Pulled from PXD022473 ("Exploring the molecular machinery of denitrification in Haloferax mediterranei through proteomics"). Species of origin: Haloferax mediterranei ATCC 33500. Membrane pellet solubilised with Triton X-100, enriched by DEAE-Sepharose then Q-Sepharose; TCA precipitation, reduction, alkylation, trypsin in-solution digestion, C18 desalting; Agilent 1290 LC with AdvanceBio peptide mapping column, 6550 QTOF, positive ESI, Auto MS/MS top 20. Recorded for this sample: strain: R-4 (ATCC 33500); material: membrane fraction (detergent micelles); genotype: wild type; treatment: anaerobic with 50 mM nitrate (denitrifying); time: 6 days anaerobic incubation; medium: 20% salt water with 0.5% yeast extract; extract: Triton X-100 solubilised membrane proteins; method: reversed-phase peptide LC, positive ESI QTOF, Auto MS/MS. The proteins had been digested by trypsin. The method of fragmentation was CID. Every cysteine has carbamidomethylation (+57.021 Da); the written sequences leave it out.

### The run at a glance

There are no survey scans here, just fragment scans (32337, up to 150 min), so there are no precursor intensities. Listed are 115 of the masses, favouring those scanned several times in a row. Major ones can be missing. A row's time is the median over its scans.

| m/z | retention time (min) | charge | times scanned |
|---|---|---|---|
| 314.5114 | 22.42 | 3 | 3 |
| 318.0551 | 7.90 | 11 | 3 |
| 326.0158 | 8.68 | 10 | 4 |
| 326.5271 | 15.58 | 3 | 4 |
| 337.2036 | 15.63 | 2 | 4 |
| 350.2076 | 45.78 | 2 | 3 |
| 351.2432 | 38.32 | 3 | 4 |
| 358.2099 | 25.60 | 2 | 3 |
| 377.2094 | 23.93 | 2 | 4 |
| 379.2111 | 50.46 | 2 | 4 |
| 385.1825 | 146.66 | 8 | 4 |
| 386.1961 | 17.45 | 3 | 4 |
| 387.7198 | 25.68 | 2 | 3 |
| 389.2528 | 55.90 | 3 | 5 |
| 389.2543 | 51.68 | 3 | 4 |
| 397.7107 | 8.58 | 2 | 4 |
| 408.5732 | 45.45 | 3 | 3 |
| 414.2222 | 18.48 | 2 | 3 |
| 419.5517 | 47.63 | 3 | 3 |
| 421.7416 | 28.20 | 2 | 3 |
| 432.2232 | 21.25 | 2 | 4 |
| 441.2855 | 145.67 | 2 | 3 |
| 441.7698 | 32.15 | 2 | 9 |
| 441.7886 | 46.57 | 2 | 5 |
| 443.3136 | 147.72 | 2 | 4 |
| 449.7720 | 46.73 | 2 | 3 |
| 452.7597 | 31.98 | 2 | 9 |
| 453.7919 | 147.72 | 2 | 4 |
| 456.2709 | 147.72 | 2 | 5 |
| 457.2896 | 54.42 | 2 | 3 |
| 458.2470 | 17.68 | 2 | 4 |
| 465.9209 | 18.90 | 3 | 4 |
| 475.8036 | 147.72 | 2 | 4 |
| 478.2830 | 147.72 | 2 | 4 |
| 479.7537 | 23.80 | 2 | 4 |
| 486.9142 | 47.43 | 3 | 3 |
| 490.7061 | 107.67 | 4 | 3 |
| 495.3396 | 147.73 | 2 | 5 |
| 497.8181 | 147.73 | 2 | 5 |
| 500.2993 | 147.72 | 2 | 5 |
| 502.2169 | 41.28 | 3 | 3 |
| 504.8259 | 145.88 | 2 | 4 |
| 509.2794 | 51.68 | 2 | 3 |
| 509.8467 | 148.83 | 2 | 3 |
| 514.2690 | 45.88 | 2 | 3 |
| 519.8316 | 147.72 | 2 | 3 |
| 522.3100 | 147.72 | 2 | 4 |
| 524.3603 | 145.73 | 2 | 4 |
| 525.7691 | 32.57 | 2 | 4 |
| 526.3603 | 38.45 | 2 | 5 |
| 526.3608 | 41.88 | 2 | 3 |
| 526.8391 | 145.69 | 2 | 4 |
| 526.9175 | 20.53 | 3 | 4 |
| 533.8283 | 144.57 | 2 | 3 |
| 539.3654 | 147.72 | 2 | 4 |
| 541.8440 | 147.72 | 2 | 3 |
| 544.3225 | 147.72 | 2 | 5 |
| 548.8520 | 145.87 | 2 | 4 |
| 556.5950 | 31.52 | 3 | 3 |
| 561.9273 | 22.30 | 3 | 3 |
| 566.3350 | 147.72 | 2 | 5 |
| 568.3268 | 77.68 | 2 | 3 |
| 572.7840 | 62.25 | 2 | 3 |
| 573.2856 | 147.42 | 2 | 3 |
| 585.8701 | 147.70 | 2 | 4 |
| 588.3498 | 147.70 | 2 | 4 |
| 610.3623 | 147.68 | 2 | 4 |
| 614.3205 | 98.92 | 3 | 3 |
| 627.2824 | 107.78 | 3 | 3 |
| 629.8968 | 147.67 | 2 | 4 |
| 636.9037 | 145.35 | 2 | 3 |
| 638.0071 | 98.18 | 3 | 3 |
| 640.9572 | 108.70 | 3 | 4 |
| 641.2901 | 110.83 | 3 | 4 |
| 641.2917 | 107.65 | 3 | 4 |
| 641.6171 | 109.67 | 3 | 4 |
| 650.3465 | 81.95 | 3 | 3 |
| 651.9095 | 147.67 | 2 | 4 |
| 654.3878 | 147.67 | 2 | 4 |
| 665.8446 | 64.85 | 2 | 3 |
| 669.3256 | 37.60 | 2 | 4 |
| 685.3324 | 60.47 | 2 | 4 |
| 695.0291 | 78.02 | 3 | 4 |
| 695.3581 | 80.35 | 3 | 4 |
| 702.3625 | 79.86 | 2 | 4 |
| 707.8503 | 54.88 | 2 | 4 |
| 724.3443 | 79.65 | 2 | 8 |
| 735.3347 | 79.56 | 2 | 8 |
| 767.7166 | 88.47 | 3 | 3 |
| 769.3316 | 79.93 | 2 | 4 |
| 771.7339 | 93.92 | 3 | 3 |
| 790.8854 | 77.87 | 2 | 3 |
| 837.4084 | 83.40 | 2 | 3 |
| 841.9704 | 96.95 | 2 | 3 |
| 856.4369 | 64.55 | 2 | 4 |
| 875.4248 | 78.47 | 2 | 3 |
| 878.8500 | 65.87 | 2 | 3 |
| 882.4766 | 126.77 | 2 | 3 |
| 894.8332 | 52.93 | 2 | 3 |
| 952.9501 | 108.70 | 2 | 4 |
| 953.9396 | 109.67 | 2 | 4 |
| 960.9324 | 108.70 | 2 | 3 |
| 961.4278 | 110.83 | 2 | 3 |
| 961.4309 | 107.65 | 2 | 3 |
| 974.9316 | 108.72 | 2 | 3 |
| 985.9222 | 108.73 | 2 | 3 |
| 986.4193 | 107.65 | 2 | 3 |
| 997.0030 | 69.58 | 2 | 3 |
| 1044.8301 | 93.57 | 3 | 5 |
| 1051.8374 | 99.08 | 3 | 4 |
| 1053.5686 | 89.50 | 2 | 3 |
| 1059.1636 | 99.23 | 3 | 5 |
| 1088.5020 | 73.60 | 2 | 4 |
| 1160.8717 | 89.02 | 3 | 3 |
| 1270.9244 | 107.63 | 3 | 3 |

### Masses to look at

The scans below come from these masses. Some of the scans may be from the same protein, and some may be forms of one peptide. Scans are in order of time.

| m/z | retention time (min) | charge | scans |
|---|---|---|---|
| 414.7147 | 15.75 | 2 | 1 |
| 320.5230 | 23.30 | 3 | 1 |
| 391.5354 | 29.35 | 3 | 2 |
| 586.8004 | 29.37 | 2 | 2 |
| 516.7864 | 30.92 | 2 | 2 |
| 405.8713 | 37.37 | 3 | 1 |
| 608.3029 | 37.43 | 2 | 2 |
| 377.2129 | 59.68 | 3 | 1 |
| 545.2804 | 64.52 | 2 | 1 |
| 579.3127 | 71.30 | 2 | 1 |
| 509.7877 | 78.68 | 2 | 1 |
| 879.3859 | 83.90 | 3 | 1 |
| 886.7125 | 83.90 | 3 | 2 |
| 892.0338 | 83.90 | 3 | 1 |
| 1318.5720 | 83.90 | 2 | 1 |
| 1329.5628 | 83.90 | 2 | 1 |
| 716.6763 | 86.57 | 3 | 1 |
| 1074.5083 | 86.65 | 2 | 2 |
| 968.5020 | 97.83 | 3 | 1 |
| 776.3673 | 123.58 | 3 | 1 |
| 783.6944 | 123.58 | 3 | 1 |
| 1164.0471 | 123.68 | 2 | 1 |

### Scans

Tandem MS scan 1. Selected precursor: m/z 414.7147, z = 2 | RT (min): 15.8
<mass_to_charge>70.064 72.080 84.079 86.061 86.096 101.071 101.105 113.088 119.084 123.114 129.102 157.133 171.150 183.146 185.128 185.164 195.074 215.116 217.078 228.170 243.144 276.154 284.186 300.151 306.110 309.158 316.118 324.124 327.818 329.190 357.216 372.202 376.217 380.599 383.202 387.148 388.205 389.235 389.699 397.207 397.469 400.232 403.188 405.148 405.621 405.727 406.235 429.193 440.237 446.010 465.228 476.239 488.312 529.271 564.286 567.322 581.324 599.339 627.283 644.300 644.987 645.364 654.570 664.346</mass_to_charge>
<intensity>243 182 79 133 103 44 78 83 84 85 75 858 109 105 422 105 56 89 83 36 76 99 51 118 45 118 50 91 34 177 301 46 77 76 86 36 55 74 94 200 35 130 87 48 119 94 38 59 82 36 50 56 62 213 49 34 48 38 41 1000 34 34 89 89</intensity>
Ion assignments: imm P = 70.064, imm L/I = 86.096, a2+ = 157.133, b2+ = 185.128, y2-NH3+ = 215.116, b3+ = 300.151, y3+ = 329.190, y4-NH3+ = 383.202, y4+ = 400.232, b4+ = 429.193, y5+ = 529.271, y6-NH3+ = 627.283, y6+ = 644.300
Putative peptide: ALDEAPGR
Certainty: 95%
From: Large ribosomal subunit protein uL1 (rpl1P, I3R885)

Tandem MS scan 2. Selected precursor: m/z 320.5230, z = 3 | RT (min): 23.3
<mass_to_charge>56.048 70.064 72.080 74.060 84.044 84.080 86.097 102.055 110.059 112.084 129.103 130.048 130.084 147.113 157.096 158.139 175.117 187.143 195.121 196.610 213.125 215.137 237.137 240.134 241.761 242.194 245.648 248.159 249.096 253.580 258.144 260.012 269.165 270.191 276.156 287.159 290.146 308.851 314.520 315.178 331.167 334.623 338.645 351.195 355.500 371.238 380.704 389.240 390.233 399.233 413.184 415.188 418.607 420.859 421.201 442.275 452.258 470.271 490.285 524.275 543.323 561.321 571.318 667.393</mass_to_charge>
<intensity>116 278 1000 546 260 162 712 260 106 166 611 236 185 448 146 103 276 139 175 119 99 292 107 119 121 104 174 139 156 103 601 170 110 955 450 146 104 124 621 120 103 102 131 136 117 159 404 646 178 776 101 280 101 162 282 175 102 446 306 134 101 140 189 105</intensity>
Ion assignments: y1++ = 74.060, imm E-H2O = 84.044, imm K-NH3 = 84.080, imm L/I = 86.097, imm E = 102.055, y1-H2O+ = 129.103, y1-NH3+ = 130.084, y1+ = 147.113, int(TL-CO) = 187.143, y3++ = 195.121, int(TL) = 215.137, y4-NH3++ = 237.137, a2+ = 242.194, y4++ = 245.648, y2-H2O+ = 258.144, b2+ = 270.191, y2+ = 276.156, parent-H2O+++ = 314.520, a3+ = 371.238, y3+ = 389.240, b3+ = 399.233, a4+ = 442.275, b4-H2O+ = 452.258, b4+ = 470.271, y4+ = 490.285, a5+ = 543.323, y5+ = 561.321, b5+ = 571.318
Putative peptide: RLEATLEK
Certainty: 99%
From: Large ribosomal subunit protein uL1 (rpl1P, I3R885)

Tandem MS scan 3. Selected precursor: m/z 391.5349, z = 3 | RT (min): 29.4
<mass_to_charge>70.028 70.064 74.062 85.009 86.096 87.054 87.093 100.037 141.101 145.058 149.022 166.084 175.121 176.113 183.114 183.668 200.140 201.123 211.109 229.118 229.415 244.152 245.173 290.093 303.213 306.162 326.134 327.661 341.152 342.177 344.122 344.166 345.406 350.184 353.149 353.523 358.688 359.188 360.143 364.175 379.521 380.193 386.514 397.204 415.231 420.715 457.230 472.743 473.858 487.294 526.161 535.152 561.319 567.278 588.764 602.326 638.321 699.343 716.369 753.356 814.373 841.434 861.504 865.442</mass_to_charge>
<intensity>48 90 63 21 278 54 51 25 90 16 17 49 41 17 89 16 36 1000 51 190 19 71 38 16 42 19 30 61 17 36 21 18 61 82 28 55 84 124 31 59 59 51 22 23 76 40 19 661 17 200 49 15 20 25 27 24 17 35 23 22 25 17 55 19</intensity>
Ion assignments: imm P = 70.064, imm L/I = 86.096, y1+ = 175.121, a2+ = 201.123, b2-H2O+ = 211.109, b2+ = 229.118, y4++ = 244.152, y2+ = 303.213, b3-H2O+ = 326.134, y6++ = 358.688, y7++ = 415.231, b4+ = 457.230, y8++ = 472.743, y4+ = 487.294, y5+ = 602.326, y6-NH3+ = 699.343, y6+ = 716.369
Putative peptide: DLDLNDPSKR
Certainty: 99%
From: Large ribosomal subunit protein uL1 (rpl1P, I3R885)

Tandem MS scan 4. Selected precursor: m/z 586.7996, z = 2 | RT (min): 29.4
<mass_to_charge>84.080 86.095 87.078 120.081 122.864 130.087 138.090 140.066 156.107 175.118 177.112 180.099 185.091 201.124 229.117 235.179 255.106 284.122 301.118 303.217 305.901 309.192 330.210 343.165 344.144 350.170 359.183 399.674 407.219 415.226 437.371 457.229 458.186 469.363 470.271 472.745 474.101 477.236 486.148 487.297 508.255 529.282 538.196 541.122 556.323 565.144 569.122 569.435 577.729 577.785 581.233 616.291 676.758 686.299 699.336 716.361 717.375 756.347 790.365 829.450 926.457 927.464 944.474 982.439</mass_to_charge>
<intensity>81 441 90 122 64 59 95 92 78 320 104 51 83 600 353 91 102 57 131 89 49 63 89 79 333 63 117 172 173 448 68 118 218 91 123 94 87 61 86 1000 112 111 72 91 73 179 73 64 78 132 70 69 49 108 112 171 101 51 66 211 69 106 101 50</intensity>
The same neutral mass as scan 3, at another charge and at about the same time. Recurring here: that scan's b2+, b4+, y1+, y4+, y6+, y7++ and y8++.
Ion assignments: imm K-NH3 = 84.080, imm L/I = 86.095, y1+ = 175.118, int(PS) = 185.091, a2+ = 201.124, b2+ = 229.117, b3+ = 344.144, y6-NH3++ = 350.170, y7++ = 415.226, b4+ = 457.229, int(DLND) = 458.186, y4-NH3+ = 470.271, y8++ = 472.745, y4+ = 487.297, y9++ = 529.282, parent-H2O++ = 577.785, b6+ = 686.299, y6-NH3+ = 699.336, y6+ = 716.361, y7+ = 829.450, y8-H2O+ = 926.457, y8+ = 944.474
Putative peptide: DLDLNDPSKR
Certainty: 99%
From: Large ribosomal subunit protein uL1 (rpl1P, I3R885)

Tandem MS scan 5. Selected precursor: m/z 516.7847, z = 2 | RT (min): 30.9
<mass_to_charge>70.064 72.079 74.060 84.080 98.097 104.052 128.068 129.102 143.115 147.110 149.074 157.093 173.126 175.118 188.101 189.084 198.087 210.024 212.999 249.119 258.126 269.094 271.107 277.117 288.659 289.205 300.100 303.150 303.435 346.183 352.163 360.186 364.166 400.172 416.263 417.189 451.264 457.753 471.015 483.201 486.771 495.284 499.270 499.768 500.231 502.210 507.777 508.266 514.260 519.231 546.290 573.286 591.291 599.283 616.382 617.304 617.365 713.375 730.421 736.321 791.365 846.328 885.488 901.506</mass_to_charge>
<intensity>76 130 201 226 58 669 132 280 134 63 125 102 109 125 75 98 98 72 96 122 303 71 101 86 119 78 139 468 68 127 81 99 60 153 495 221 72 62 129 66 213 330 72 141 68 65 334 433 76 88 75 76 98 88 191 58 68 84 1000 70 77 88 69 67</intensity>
Ion assignments: imm V = 72.079, imm T = 74.060, imm M = 104.052, y1+ = 175.118, b2+ = 303.150, b3-NH3+ = 400.172, y3+ = 416.263, b3+ = 417.189, y7++ = 451.264, b4-H2O+ = 500.231, parent-H2O++ = 507.777, parent-NH3++ = 508.266, y5+ = 616.382, b5+ = 617.304, y6+ = 730.421, y7+ = 901.506
Putative peptide: MK(+43.01)NTVQLR
Certainty: 85%
From: Large ribosomal subunit protein uL1 (rpl1P, I3R885)

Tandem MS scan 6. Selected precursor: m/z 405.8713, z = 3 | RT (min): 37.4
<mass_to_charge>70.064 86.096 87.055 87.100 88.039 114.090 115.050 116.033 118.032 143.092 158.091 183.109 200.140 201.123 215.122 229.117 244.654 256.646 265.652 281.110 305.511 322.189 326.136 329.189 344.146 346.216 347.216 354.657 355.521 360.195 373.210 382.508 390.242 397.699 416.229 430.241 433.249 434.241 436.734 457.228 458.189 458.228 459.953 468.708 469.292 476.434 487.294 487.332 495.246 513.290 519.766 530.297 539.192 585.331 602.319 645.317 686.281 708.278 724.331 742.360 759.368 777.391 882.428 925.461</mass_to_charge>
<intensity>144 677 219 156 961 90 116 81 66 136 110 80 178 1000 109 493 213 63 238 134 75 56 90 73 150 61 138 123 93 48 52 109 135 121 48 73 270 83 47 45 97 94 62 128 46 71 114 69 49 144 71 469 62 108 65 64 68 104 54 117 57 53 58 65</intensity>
Compared with scan 4, the neutral mass is about 43.01 Da heavier. Shared peaks include that scan's b2+, b3+ and b4+. Moved by the same mass, divided by the ion's charge: that scan's y4+ to 530.297, y6+ to 759.368, y7++ to 436.734.
Ion assignments: imm P = 70.064, imm L/I = 86.096, imm N = 87.055, imm L/I 13C = 87.100, a1+ = 88.039, y1-NH3+ = 158.091, a2+ = 201.123, b2+ = 229.117, y4-H2O++ = 256.646, y4++ = 265.652, b3-H2O+ = 326.136, y2-NH3+ = 329.189, b3+ = 344.146, y2+ = 346.216, y3-NH3+ = 416.229, y3+ = 433.249, y7++ = 436.734, b4+ = 457.228, y4+ = 530.297, y5+ = 645.317, y6-NH3+ = 742.360, y6+ = 759.368
Putative peptide: DLDLNDPSK(+43.01)R
Certainty: 90%
From: Large ribosomal subunit protein uL1 (rpl1P, I3R885)

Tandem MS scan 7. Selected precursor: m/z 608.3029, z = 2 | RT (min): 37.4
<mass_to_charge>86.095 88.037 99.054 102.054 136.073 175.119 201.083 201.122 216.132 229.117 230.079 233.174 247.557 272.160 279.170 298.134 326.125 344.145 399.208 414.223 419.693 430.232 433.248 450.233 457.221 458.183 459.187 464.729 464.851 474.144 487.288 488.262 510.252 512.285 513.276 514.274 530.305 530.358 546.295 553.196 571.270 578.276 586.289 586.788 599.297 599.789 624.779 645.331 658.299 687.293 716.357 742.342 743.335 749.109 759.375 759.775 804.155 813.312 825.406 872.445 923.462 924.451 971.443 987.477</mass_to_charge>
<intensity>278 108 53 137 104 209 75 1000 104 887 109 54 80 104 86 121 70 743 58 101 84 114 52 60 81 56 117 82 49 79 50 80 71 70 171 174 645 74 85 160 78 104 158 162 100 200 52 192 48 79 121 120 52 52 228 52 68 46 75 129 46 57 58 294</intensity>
Same neutral mass as scan 6, at another charge and at about the same time. Shared peaks include that scan's b2+, b3+, b4+, y3+, y4+, y5+ and y6+.
Ion assignments: imm L/I = 86.095, y1+ = 175.119, a2+ = 201.122, b2+ = 229.117, b3+ = 344.145, y3+ = 433.248, b4+ = 457.221, int(DLND) = 458.183, y4-H2O+ = 512.285, y4-NH3+ = 513.276, y4+ = 530.305, b5+ = 571.270, parent-H2O++ = 599.297, parent-NH3++ = 599.789, y5+ = 645.331, y6-NH3+ = 742.342, y6+ = 759.375, y7+ = 872.445, y8+ = 987.477
Putative peptide: DLDLNDPSK(+43.01)R
Certainty: 90%
From: Large ribosomal subunit protein uL1 (rpl1P, I3R885)

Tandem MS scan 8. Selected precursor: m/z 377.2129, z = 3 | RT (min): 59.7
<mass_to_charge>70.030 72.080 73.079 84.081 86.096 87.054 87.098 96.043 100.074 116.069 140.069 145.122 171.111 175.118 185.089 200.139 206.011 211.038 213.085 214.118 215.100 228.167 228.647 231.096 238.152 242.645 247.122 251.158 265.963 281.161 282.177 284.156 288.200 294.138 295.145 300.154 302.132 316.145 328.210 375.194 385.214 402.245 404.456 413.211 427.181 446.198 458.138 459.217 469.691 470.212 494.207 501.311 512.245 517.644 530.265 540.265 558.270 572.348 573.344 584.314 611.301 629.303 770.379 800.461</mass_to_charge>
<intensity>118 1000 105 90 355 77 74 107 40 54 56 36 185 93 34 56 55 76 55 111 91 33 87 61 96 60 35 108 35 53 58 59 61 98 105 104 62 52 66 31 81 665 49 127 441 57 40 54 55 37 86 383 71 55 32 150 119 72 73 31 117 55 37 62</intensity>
Ion assignments: imm V = 72.080, imm L/I = 86.096, imm N = 87.054, imm L/I 13C = 87.098, int(AV) = 171.111, y1+ = 175.118, b2-H2O+ = 213.085, int(VN) = 214.118, int(VD) = 215.100, b2+ = 231.096, y4-NH3++ = 242.645, y4++ = 251.158, y2+ = 288.200, int(DLA) = 300.154, y3-NH3+ = 385.214, y3+ = 402.245, b4-H2O+ = 427.181, y4+ = 501.311, b5-H2O+ = 540.265, b5+ = 558.270, y5+ = 572.348, b6-H2O+ = 611.301, b6+ = 629.303, y7+ = 800.461
Putative peptide: ETVDLAVNLR
Certainty: 99%
From: Large ribosomal subunit protein uL1 (rpl1P, I3R885)

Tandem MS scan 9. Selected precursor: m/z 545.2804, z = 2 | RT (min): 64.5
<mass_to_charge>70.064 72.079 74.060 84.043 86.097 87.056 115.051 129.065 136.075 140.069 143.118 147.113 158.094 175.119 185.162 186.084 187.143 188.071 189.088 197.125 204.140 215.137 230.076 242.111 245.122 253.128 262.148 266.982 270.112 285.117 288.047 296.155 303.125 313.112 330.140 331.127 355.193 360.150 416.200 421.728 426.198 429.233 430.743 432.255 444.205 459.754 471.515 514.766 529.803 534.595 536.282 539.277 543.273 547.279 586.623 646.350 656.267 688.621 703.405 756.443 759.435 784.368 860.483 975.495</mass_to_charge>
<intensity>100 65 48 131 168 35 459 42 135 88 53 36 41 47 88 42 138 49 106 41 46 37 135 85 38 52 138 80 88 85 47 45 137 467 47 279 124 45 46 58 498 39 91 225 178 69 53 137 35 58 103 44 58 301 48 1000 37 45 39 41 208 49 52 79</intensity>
Ion assignments: imm V = 72.079, imm T = 74.060, imm L/I = 86.097, a1+ = 87.056, b1+ = 115.051, y1-NH3+ = 158.094, y1+ = 175.119, int(TI-CO) = 187.143, int(TI) = 215.137, b2+ = 230.076, y2-NH3+ = 245.122, y2+ = 262.148, a3+ = 303.125, b3-H2O+ = 313.112, b3+ = 331.127, b4-H2O+ = 426.198, int(DTIV) = 429.233, y8++ = 430.743, y4+ = 432.255, b4+ = 444.205, parent-H2O++ = 536.282, b5+ = 543.273, y5+ = 547.279, y6+ = 646.350, y7+ = 759.435, y8+ = 860.483, y9+ = 975.495
Putative peptide: (+43.01)-ADTIVDAVSR
Certainty: 85%
From: Large ribosomal subunit protein uL1 (rpl1P, I3R885)

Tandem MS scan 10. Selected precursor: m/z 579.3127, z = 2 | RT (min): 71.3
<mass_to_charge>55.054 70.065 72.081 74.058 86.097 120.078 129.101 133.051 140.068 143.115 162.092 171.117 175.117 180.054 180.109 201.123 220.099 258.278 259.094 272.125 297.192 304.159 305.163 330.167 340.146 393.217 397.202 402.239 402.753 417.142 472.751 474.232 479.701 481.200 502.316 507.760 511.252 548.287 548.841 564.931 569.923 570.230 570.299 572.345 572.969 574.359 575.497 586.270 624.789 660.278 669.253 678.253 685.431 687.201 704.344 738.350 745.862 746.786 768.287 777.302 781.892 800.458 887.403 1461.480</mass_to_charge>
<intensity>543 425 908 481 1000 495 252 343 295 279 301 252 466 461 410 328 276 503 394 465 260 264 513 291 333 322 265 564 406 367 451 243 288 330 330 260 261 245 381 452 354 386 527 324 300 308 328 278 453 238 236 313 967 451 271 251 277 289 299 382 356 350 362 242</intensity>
Ion assignments: imm V = 72.081, imm T = 74.058, imm L/I = 86.097, y1+ = 175.117, b2+ = 259.094, a3+ = 330.167, b3-H2O+ = 340.146, y3+ = 402.239, parent-H2O++ = 570.299, y5+ = 572.345, b5+ = 586.270, y6+ = 685.431, b7-H2O+ = 738.350, y7+ = 800.458
Putative peptide: (+27.99)-ETVDLAVNLR
Certainty: 45%
Other contenders: ET(+27.99)VDLAVNLR (prob. 40%)
From: Large ribosomal subunit protein uL1 (rpl1P, I3R885)

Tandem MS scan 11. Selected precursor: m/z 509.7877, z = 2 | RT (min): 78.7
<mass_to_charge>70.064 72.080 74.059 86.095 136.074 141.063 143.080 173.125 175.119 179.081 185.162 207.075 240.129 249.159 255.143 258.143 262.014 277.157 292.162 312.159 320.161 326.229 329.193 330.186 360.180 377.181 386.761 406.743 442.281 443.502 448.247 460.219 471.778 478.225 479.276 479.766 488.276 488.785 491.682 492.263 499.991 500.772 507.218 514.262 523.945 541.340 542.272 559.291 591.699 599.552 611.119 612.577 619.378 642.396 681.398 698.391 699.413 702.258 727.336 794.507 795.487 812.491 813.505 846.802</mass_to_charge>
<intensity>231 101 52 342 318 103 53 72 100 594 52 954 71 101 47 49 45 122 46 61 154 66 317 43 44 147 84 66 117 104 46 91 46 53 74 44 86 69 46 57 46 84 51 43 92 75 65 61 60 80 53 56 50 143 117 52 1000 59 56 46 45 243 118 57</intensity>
Ion assignments: imm P = 70.064, imm V = 72.080, imm T = 74.059, imm L/I = 86.095, imm Y = 136.074, y1+ = 175.119, a1+ = 179.081, b1+ = 207.075, y2-NH3+ = 255.143, int(GTV) = 258.143, a2+ = 292.162, b2+ = 320.161, y3+ = 329.193, b3+ = 377.181, y4+ = 442.281, b4-H2O+ = 460.219, b4+ = 478.225, y5+ = 541.340, b5-H2O+ = 559.291, y6+ = 642.396, y7-H2O+ = 681.398, y7+ = 699.413, y8-NH3+ = 795.487, y8+ = 812.491
Putative peptide: (+43.01)-YLGTVLGPR
Certainty: 90%
From: Large ribosomal subunit protein uL1 (rpl1P, I3R885)

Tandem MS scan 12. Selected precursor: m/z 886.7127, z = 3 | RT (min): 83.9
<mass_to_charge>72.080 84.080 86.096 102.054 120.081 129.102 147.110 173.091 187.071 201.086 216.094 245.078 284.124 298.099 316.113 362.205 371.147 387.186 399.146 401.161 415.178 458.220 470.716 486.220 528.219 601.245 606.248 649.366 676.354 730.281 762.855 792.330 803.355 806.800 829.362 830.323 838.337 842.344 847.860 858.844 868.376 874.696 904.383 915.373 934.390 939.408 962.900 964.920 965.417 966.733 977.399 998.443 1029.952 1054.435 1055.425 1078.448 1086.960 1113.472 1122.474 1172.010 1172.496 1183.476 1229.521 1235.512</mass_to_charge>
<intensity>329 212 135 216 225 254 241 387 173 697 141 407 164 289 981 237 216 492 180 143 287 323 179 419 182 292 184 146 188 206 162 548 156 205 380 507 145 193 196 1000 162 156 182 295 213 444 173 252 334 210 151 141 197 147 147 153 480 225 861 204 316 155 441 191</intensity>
Ion assignments: imm V = 72.080, imm K-NH3 = 84.080, imm L/I = 86.096, imm E = 102.054, imm F = 120.081, y1-H2O+ = 129.102, a2+ = 173.091, int(AD) = 187.071, b2+ = 201.086, int(ED) = 245.078, b3-H2O+ = 298.099, b3+ = 316.113, y4-NH3+ = 387.186, b4+ = 415.178, a5+ = 458.220, b5+ = 486.220, b6+ = 601.245, b7+ = 730.281, y8+ = 792.330, b8+ = 829.362, y15++ = 830.323, y16++ = 858.844, y17++ = 915.373, y9+ = 939.408, y18++ = 964.920, y18++ 13C = 965.417, y10+ = 1054.435, y20-NH3++ = 1078.448, y20++ = 1086.960, y21-H2O++ = 1113.472, y21++ = 1122.474, y22++ = 1172.010, y11+ = 1183.476, y23++ = 1229.521
Putative peptide: AEDVADEVLGPDELEDFGDDTDAAK plus a sodium ion in place of a proton (+21.982 Da), site not determined
Certainty: 90%
From: Large ribosomal subunit protein uL1 (rpl1P, I3R885)

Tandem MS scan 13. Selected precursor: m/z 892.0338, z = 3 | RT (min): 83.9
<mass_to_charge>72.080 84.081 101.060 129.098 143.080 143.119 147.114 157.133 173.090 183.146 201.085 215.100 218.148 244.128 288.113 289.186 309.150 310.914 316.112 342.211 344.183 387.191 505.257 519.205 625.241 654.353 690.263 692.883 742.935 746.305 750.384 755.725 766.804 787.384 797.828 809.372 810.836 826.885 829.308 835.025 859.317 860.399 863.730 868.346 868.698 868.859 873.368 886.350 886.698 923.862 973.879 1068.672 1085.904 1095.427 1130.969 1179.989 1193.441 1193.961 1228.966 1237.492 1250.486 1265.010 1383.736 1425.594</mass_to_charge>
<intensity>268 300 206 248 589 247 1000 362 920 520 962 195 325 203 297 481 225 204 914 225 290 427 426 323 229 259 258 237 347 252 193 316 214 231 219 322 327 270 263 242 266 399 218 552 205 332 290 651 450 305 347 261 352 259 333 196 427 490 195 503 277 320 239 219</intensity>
Ion assignments: imm V = 72.080, imm K-NH3 = 84.081, y1+ = 147.114, a2+ = 173.090, b2+ = 201.085, y2+ = 218.148, y5-H2O++ = 244.128, a3+ = 288.113, y3+ = 289.186, b3+ = 316.112, y4-NH3+ = 387.191, y5+ = 505.257, y10-NH3++ = 519.205, y15-H2O++ = 829.308, y24+++ = 868.346, parent-NH3+++ = 886.350, y22++ = 1179.989, y23-NH3++ = 1228.966, y23++ = 1237.492, y13+ = 1425.594
Putative peptide: AEDVADEVLGPDELEDFGDDTDAAK + a calcium ion in place of two protons (+37.947 Da) (site open)
Certainty: 40%
From: Large ribosomal subunit protein uL1 (rpl1P, I3R885), if the peptide is right

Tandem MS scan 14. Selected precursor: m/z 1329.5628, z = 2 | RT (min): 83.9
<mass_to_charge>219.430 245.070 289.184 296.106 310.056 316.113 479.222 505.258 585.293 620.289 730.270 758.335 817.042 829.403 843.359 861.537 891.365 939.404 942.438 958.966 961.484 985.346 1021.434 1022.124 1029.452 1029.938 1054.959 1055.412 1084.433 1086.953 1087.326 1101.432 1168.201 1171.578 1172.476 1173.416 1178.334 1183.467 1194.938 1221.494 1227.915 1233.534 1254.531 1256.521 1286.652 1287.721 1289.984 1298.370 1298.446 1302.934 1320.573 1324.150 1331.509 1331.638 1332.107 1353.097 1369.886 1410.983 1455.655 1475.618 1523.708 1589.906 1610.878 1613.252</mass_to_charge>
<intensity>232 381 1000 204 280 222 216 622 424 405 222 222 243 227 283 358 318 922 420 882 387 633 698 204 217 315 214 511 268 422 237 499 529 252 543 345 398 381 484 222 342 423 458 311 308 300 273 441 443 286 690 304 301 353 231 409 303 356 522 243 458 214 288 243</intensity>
Ion assignments: none
Putative peptide: not identified

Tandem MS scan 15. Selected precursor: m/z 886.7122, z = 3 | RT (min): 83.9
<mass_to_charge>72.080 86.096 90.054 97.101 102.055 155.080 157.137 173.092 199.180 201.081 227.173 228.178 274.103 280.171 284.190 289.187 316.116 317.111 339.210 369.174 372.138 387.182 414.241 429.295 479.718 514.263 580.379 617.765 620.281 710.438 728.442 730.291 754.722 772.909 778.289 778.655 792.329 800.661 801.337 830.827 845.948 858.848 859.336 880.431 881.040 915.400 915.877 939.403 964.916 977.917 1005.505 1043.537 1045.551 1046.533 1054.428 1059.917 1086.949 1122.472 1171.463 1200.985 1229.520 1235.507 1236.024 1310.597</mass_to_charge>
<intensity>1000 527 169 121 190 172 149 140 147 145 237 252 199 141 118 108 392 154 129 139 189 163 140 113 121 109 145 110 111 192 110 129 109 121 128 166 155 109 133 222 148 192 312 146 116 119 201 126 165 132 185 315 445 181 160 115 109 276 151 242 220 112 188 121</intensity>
The same precursor as scan 12 and at about the same time. The peaks in common include that scan's y8+, y9+, y10+, y16++, y18++, y20++, y21++ and y23++.
Ion assignments: imm V = 72.080, imm L/I = 86.096, imm E = 102.055, a2+ = 173.092, y3+ = 289.187, b3+ = 316.116, y4-NH3+ = 387.182, y6+ = 620.281, b7+ = 730.291, y8+ = 792.329, y16++ = 858.848, parent-NH3+++ = 881.040, y17++ = 915.400, y9+ = 939.403, y18++ = 964.916, y10+ = 1054.428, y20++ = 1086.949, y21++ = 1122.472, y23++ = 1229.520
Putative peptide: AEDVADEVLGPDELEDFGDDTDAAK, carrying a sodium ion in place of a proton (+21.982 Da) at an undetermined site
Certainty: 90%
From: Large ribosomal subunit protein uL1 (rpl1P, I3R885)

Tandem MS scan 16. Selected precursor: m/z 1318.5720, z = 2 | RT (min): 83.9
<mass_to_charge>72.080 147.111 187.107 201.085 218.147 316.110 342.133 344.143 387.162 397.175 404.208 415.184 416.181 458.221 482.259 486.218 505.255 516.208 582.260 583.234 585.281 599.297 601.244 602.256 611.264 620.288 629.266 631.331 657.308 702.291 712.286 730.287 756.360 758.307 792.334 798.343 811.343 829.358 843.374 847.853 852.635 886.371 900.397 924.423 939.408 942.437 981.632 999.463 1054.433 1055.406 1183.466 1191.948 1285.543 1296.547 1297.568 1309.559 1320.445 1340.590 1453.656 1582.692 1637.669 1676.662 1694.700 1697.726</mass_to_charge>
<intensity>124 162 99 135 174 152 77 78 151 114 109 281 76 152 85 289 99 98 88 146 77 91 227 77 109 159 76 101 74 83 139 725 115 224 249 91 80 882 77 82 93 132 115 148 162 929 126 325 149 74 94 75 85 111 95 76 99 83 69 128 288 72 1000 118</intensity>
Compared with scan 15, the neutral mass is about 21.99 Da lighter. Recurring here: that scan's b3+, b7+, y6+, y8+, y9+ and y10+. Shifted by that mass, divided by the ion's charge: that scan's y16++ to 847.853.
Ion assignments: imm V = 72.080, y1+ = 147.111, b2+ = 201.085, y2+ = 218.147, b3+ = 316.110, int(EDV) = 344.143, b4-H2O+ = 397.175, y4+ = 404.208, b4+ = 415.184, a5+ = 458.221, b5+ = 486.218, y5+ = 505.255, b6-H2O+ = 583.234, b6+ = 601.244, y6+ = 620.288, a7+ = 702.291, b7-H2O+ = 712.286, b7+ = 730.287, y8+ = 792.334, b8-H2O+ = 811.343, b8+ = 829.358, y16++ = 847.853, b9-H2O+ = 924.423, y9+ = 939.408, b9+ = 942.437, b10+ = 999.463, y10+ = 1054.433, y11+ = 1183.466, y12+ = 1296.547, parent-H2O++ = 1309.559, b13+ = 1340.590, b14+ = 1453.656, b15+ = 1582.692, y15+ = 1637.669, y16-H2O+ = 1676.662, y16+ = 1694.700, b16+ = 1697.726
Putative peptide: AEDVADEVLGPDELEDFGDDTDAAK
Certainty: 99%
From: Large ribosomal subunit protein uL1 (rpl1P, I3R885)

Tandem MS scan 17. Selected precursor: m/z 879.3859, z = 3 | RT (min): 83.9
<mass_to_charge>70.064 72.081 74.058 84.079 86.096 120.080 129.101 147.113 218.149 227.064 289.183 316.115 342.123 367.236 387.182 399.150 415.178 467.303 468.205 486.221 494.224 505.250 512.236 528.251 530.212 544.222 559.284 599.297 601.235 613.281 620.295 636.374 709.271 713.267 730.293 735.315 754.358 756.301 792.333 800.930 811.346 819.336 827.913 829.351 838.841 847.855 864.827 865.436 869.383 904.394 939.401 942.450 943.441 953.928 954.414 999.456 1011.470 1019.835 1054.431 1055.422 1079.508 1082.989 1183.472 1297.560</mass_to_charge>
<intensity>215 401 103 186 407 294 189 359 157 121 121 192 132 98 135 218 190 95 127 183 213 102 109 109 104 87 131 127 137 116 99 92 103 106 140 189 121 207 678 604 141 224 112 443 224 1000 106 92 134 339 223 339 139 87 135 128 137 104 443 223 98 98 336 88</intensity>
Same neutral mass as scan 16, at another charge and at about the same time. The peaks in common include that scan's y1+, y2+, y6+, y8+, y9+, y10+, y11+ and y16++.
Ion assignments: imm P = 70.064, imm V = 72.081, imm L/I = 86.096, imm F = 120.080, y1-H2O+ = 129.101, y1+ = 147.113, y2+ = 218.149, y3+ = 289.183, b3+ = 316.115, int(VLGP) = 367.236, y4-NH3+ = 387.182, int(GPDE) = 399.150, b4+ = 415.178, b5-H2O+ = 468.205, b5+ = 486.221, b6+ = 601.235, y6+ = 620.295, b7+ = 730.293, y7+ = 735.315, y8+ = 792.333, b8-H2O+ = 811.346, y15++ = 819.336, b8+ = 829.351, y16-H2O++ = 838.841, y16++ = 847.855, y17++ = 904.394, y9+ = 939.401, b9+ = 942.450, y18++ = 953.928, b10+ = 999.456, y10+ = 1054.431, y11+ = 1183.472
Putative peptide: AEDVADEVLGPDELEDFGDDTDAAK
Certainty: 99%
From: Large ribosomal subunit protein uL1 (rpl1P, I3R885)

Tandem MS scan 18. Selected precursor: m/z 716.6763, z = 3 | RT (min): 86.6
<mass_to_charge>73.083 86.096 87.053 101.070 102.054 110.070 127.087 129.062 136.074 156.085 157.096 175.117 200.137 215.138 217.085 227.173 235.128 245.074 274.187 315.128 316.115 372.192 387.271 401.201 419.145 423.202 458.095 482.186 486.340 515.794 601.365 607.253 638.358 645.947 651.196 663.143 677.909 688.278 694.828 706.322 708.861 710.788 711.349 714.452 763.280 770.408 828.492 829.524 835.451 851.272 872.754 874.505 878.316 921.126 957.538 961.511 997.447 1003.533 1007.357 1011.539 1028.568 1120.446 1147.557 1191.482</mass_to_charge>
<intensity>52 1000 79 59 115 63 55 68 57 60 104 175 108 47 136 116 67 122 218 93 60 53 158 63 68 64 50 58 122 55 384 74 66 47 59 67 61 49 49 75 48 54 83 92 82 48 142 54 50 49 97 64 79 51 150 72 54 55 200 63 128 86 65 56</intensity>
Ion assignments: imm L/I = 86.096, imm E = 102.054, b2+ = 157.096, y1+ = 175.117, a3+ = 200.137, int(DE) = 245.074, y2+ = 274.187, int(AEN) = 315.128, y3+ = 387.271, y4+ = 486.340, y5+ = 601.365, y6+ = 714.452, b8+ = 763.280, y7+ = 828.492, b9+ = 878.316, y8+ = 957.538, b10+ = 1007.357, y9-NH3+ = 1011.539, y9+ = 1028.568, b11+ = 1120.446, b12+ = 1191.482
Putative peptide: VGADDMSSDEIAENIDVIVR
Certainty: 99%
From: Large ribosomal subunit protein uL1 (rpl1P, I3R885)

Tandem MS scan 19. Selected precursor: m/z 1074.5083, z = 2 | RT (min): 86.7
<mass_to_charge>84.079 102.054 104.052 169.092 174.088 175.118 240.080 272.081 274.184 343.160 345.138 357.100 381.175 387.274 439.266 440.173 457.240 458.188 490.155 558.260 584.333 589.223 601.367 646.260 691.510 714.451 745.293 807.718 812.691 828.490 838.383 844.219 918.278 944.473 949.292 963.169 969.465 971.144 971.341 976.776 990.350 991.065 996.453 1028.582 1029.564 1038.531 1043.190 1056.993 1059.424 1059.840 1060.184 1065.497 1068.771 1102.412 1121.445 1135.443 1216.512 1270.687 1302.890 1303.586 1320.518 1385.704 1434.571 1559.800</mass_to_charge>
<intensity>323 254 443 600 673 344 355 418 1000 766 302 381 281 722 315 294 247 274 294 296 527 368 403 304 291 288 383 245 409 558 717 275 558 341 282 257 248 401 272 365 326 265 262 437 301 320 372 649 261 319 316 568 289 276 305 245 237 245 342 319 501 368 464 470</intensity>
The same neutral mass as scan 18, at another charge and at about the same time. Shared peaks include that scan's y1+, y2+, y3+, y5+, y6+, y7+ and y9+.
Ion assignments: imm E = 102.054, imm M = 104.052, y1+ = 175.118, y2+ = 274.184, b4+ = 343.160, y3+ = 387.274, b5-H2O+ = 440.173, b5+ = 458.188, y5-NH3+ = 584.333, b6+ = 589.223, y5+ = 601.367, y6+ = 714.451, b8-H2O+ = 745.293, y7+ = 828.490, y18++ = 996.453, y9+ = 1028.582, parent-H2O++ = 1065.497, y11+ = 1270.687, b13+ = 1320.518, y12+ = 1385.704, b14+ = 1434.571, y14+ = 1559.800
Putative peptide: VGADDMSSDEIAENIDVIVR
Certainty: 99%
From: Large ribosomal subunit protein uL1 (rpl1P, I3R885)

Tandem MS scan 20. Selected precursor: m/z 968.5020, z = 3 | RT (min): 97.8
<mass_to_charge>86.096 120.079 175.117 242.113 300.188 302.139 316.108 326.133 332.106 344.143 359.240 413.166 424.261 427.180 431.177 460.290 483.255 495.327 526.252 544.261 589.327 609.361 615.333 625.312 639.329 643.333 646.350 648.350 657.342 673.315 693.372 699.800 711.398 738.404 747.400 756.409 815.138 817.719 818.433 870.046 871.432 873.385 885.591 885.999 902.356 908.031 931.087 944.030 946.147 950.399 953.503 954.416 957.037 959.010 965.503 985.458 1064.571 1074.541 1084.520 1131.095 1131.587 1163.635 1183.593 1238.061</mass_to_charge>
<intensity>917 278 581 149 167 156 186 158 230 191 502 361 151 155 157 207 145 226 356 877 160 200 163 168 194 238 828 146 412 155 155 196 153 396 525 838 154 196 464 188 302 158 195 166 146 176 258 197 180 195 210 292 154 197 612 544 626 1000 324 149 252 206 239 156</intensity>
Ion assignments: imm L/I = 86.096, imm F = 120.079, y1+ = 175.117, int(PSG) = 242.113, b3-H2O+ = 326.133, int(DES) = 332.106, b3+ = 344.143, y3+ = 359.240, b4-H2O+ = 413.166, b4+ = 431.177, y4+ = 460.290, y9++ = 483.255, b5-H2O+ = 526.252, b5+ = 544.261, y5+ = 589.327, a6+ = 615.333, b6-H2O+ = 625.312, b6+ = 643.333, y6+ = 646.350, b7-H2O+ = 738.404, y7+ = 747.400, b7+ = 756.409, y8+ = 818.433, y9+ = 965.503, y10+ = 1064.571, y21++ = 1074.541, y22++ = 1131.095, y22++ 13C = 1131.587, y11+ = 1163.635
Putative peptide: VDESIVLPSGTGQDTQIVVFATGETALR
Certainty: 99%
From: Large ribosomal subunit protein uL1 (rpl1P, I3R885)

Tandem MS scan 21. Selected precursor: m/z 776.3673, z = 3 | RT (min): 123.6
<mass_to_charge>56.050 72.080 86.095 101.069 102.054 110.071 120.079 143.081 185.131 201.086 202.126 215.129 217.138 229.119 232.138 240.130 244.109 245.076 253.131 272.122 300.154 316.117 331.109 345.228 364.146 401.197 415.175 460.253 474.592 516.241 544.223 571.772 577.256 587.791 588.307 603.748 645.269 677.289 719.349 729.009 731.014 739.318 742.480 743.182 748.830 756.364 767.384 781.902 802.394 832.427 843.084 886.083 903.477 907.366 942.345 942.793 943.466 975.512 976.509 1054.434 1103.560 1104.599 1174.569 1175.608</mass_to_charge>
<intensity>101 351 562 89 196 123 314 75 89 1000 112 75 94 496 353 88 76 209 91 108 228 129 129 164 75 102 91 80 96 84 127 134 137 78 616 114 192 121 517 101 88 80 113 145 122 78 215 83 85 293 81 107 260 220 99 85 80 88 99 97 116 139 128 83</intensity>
Ion assignments: imm V = 72.080, imm L/I = 86.095, imm Q = 101.069, imm E = 102.054, imm F = 120.079, int(AA) = 143.081, int(AE) = 201.086, b2+ = 229.119, y2+ = 232.138, int(DE) = 245.076, int(AEA) = 272.122, b3+ = 300.154, y3+ = 345.228, int(TDF) = 364.146, b4+ = 415.175, y4+ = 460.253, b5+ = 544.223, y11++ = 587.791, y5+ = 588.307, b6+ = 645.269, y6+ = 719.349, y7+ = 832.427, y8+ = 903.477, b8+ = 907.366, b9+ = 1054.434, y10+ = 1103.560, y11+ = 1174.569
Putative peptide: DLADETDFFVAEAALMQDIGR
Certainty: 99%
From: Large ribosomal subunit protein uL1 (rpl1P, I3R885)

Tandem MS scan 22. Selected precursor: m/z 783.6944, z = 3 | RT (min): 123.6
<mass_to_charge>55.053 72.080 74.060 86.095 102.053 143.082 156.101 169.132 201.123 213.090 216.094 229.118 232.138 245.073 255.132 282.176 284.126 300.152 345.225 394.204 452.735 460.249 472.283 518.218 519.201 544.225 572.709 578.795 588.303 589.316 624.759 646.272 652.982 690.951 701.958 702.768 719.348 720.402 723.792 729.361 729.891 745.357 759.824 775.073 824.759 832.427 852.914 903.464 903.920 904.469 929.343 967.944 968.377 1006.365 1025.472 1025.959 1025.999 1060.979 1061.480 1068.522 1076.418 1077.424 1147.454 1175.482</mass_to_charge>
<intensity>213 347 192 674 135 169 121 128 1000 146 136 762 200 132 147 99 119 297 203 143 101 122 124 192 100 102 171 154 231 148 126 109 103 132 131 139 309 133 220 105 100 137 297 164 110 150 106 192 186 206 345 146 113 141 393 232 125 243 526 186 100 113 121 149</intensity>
Against scan 21, the neutral mass is about 21.98 Da heavier. Shared peaks include that scan's b5+, y2+, y3+, y4+, y5+, y6+, y7+ and y8+. Moved by the same mass: scan 21's b8+ to 929.343, b9+ to 1076.418.
Ion assignments: imm V = 72.080, imm T = 74.060, imm L/I = 86.095, imm E = 102.053, int(AA) = 143.082, a2+ = 201.123, b2+ = 229.118, y2+ = 232.138, b3+ = 300.152, y3+ = 345.225, y4+ = 460.249, b5+ = 544.225, y11-H2O++ = 578.795, y5+ = 588.303, y6+ = 719.348, y7+ = 832.427, y15++ = 852.914, y8+ = 903.464, y8+ 13C = 904.469, b8+ = 929.343, y17++ = 967.944, y18++ = 1025.472, y19++ = 1060.979, y19++ 13C = 1061.480, b9+ = 1076.418, b9+ 13C = 1077.424, b10+ = 1175.482
Putative peptide: DLADETDFFVAEAALMQDIGR plus a sodium ion in place of a proton (+21.982 Da), site not determined
Certainty: 90%
From: Large ribosomal subunit protein uL1 (rpl1P, I3R885)

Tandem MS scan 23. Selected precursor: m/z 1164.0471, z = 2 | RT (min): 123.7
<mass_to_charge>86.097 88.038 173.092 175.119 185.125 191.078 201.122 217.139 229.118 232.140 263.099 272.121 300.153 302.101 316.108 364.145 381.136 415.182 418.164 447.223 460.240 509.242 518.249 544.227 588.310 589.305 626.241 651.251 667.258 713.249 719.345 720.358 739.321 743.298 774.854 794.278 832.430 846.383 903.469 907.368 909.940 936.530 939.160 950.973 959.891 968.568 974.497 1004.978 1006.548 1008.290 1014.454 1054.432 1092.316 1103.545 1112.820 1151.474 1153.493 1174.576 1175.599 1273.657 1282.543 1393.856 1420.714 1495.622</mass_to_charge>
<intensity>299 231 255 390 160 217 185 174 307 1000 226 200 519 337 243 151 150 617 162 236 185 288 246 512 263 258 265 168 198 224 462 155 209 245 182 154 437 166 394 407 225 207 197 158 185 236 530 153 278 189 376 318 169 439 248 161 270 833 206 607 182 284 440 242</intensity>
The same neutral mass as scan 21, in a different charge state and at about the same time. Shared peaks include that scan's b9+, y2+, y5+, y6+, y7+, y8+, y10+ and y11+.
Ion assignments: imm L/I = 86.097, a1+ = 88.038, y1+ = 175.119, a2+ = 201.122, b2+ = 229.118, y2+ = 232.140, int(DF) = 263.099, int(AEA) = 272.121, b3+ = 300.153, b4+ = 415.182, int(FVAE) = 447.223, b5+ = 544.227, y5+ = 588.310, y6+ = 719.345, y7+ = 832.430, y8+ = 903.469, b8+ = 907.368, y9+ = 974.497, y18++ = 1014.454, b9+ = 1054.432, y10+ = 1103.545, b10+ = 1153.493, y11+ = 1174.576, y12+ = 1273.657, y13+ = 1420.714
Putative peptide: DLADETDFFVAEAALMQDIGR
Certainty: 99%
From: Large ribosomal subunit protein uL1 (rpl1P, I3R885)

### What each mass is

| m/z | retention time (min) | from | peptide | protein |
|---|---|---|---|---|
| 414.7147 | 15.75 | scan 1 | ALDEAPGR | rpl1P |
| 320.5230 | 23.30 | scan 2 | RLEATLEK | rpl1P |
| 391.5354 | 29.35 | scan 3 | DLDLNDPSKR | rpl1P |
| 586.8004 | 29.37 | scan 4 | DLDLNDPSKR | rpl1P |
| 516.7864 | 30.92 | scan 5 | MK(+43.01)NTVQLR | rpl1P |
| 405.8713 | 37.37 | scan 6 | DLDLNDPSK(+43.01)R | rpl1P |
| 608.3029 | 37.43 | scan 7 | DLDLNDPSK(+43.01)R | rpl1P |
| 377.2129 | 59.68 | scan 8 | ETVDLAVNLR | rpl1P |
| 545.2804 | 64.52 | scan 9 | (+43.01)-ADTIVDAVSR | rpl1P |
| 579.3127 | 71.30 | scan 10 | (+27.99)-ETVDLAVNLR (site uncertain) | rpl1P |
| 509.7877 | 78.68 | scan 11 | (+43.01)-YLGTVLGPR | rpl1P |
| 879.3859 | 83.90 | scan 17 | AEDVADEVLGPDELEDFGDDTDAAK | rpl1P |
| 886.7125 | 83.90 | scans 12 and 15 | AEDVADEVLGPDELEDFGDDTDAAK, carrying a sodium ion in place of a proton (+21.982 Da) at an undetermined site | rpl1P |
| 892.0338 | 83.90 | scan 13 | AEDVADEVLGPDELEDFGDDTDAAK + a calcium ion in place of two protons (+37.947 Da) (site open) (only a guess) | rpl1P, if the peptide is right |
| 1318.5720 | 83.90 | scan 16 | AEDVADEVLGPDELEDFGDDTDAAK | rpl1P |
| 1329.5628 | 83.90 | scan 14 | not assigned | - |
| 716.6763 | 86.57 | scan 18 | VGADDMSSDEIAENIDVIVR | rpl1P |
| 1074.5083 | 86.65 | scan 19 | VGADDMSSDEIAENIDVIVR | rpl1P |
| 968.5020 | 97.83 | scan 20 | VDESIVLPSGTGQDTQIVVFATGETALR | rpl1P |
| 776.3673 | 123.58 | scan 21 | DLADETDFFVAEAALMQDIGR | rpl1P |
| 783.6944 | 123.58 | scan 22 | DLADETDFFVAEAALMQDIGR and a sodium ion in place of a proton (+21.982 Da), position not fixed by the fragments | rpl1P |
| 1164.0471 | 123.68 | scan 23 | DLADETDFFVAEAALMQDIGR | rpl1P |

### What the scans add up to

- Scans 1, 2, 3, 4, 5, 6, 7, 8, 9, 10, 11, 12, 15, 16, 17, 18, 19, 20, 21, 22 and 23: 11 peptides of Large ribosomal subunit protein uL1 (rpl1P, I3R885). These scans cover residues 2-19, 23-125, 145-152 and 163-190 of its 212 residues. Scan 13 may belong here too.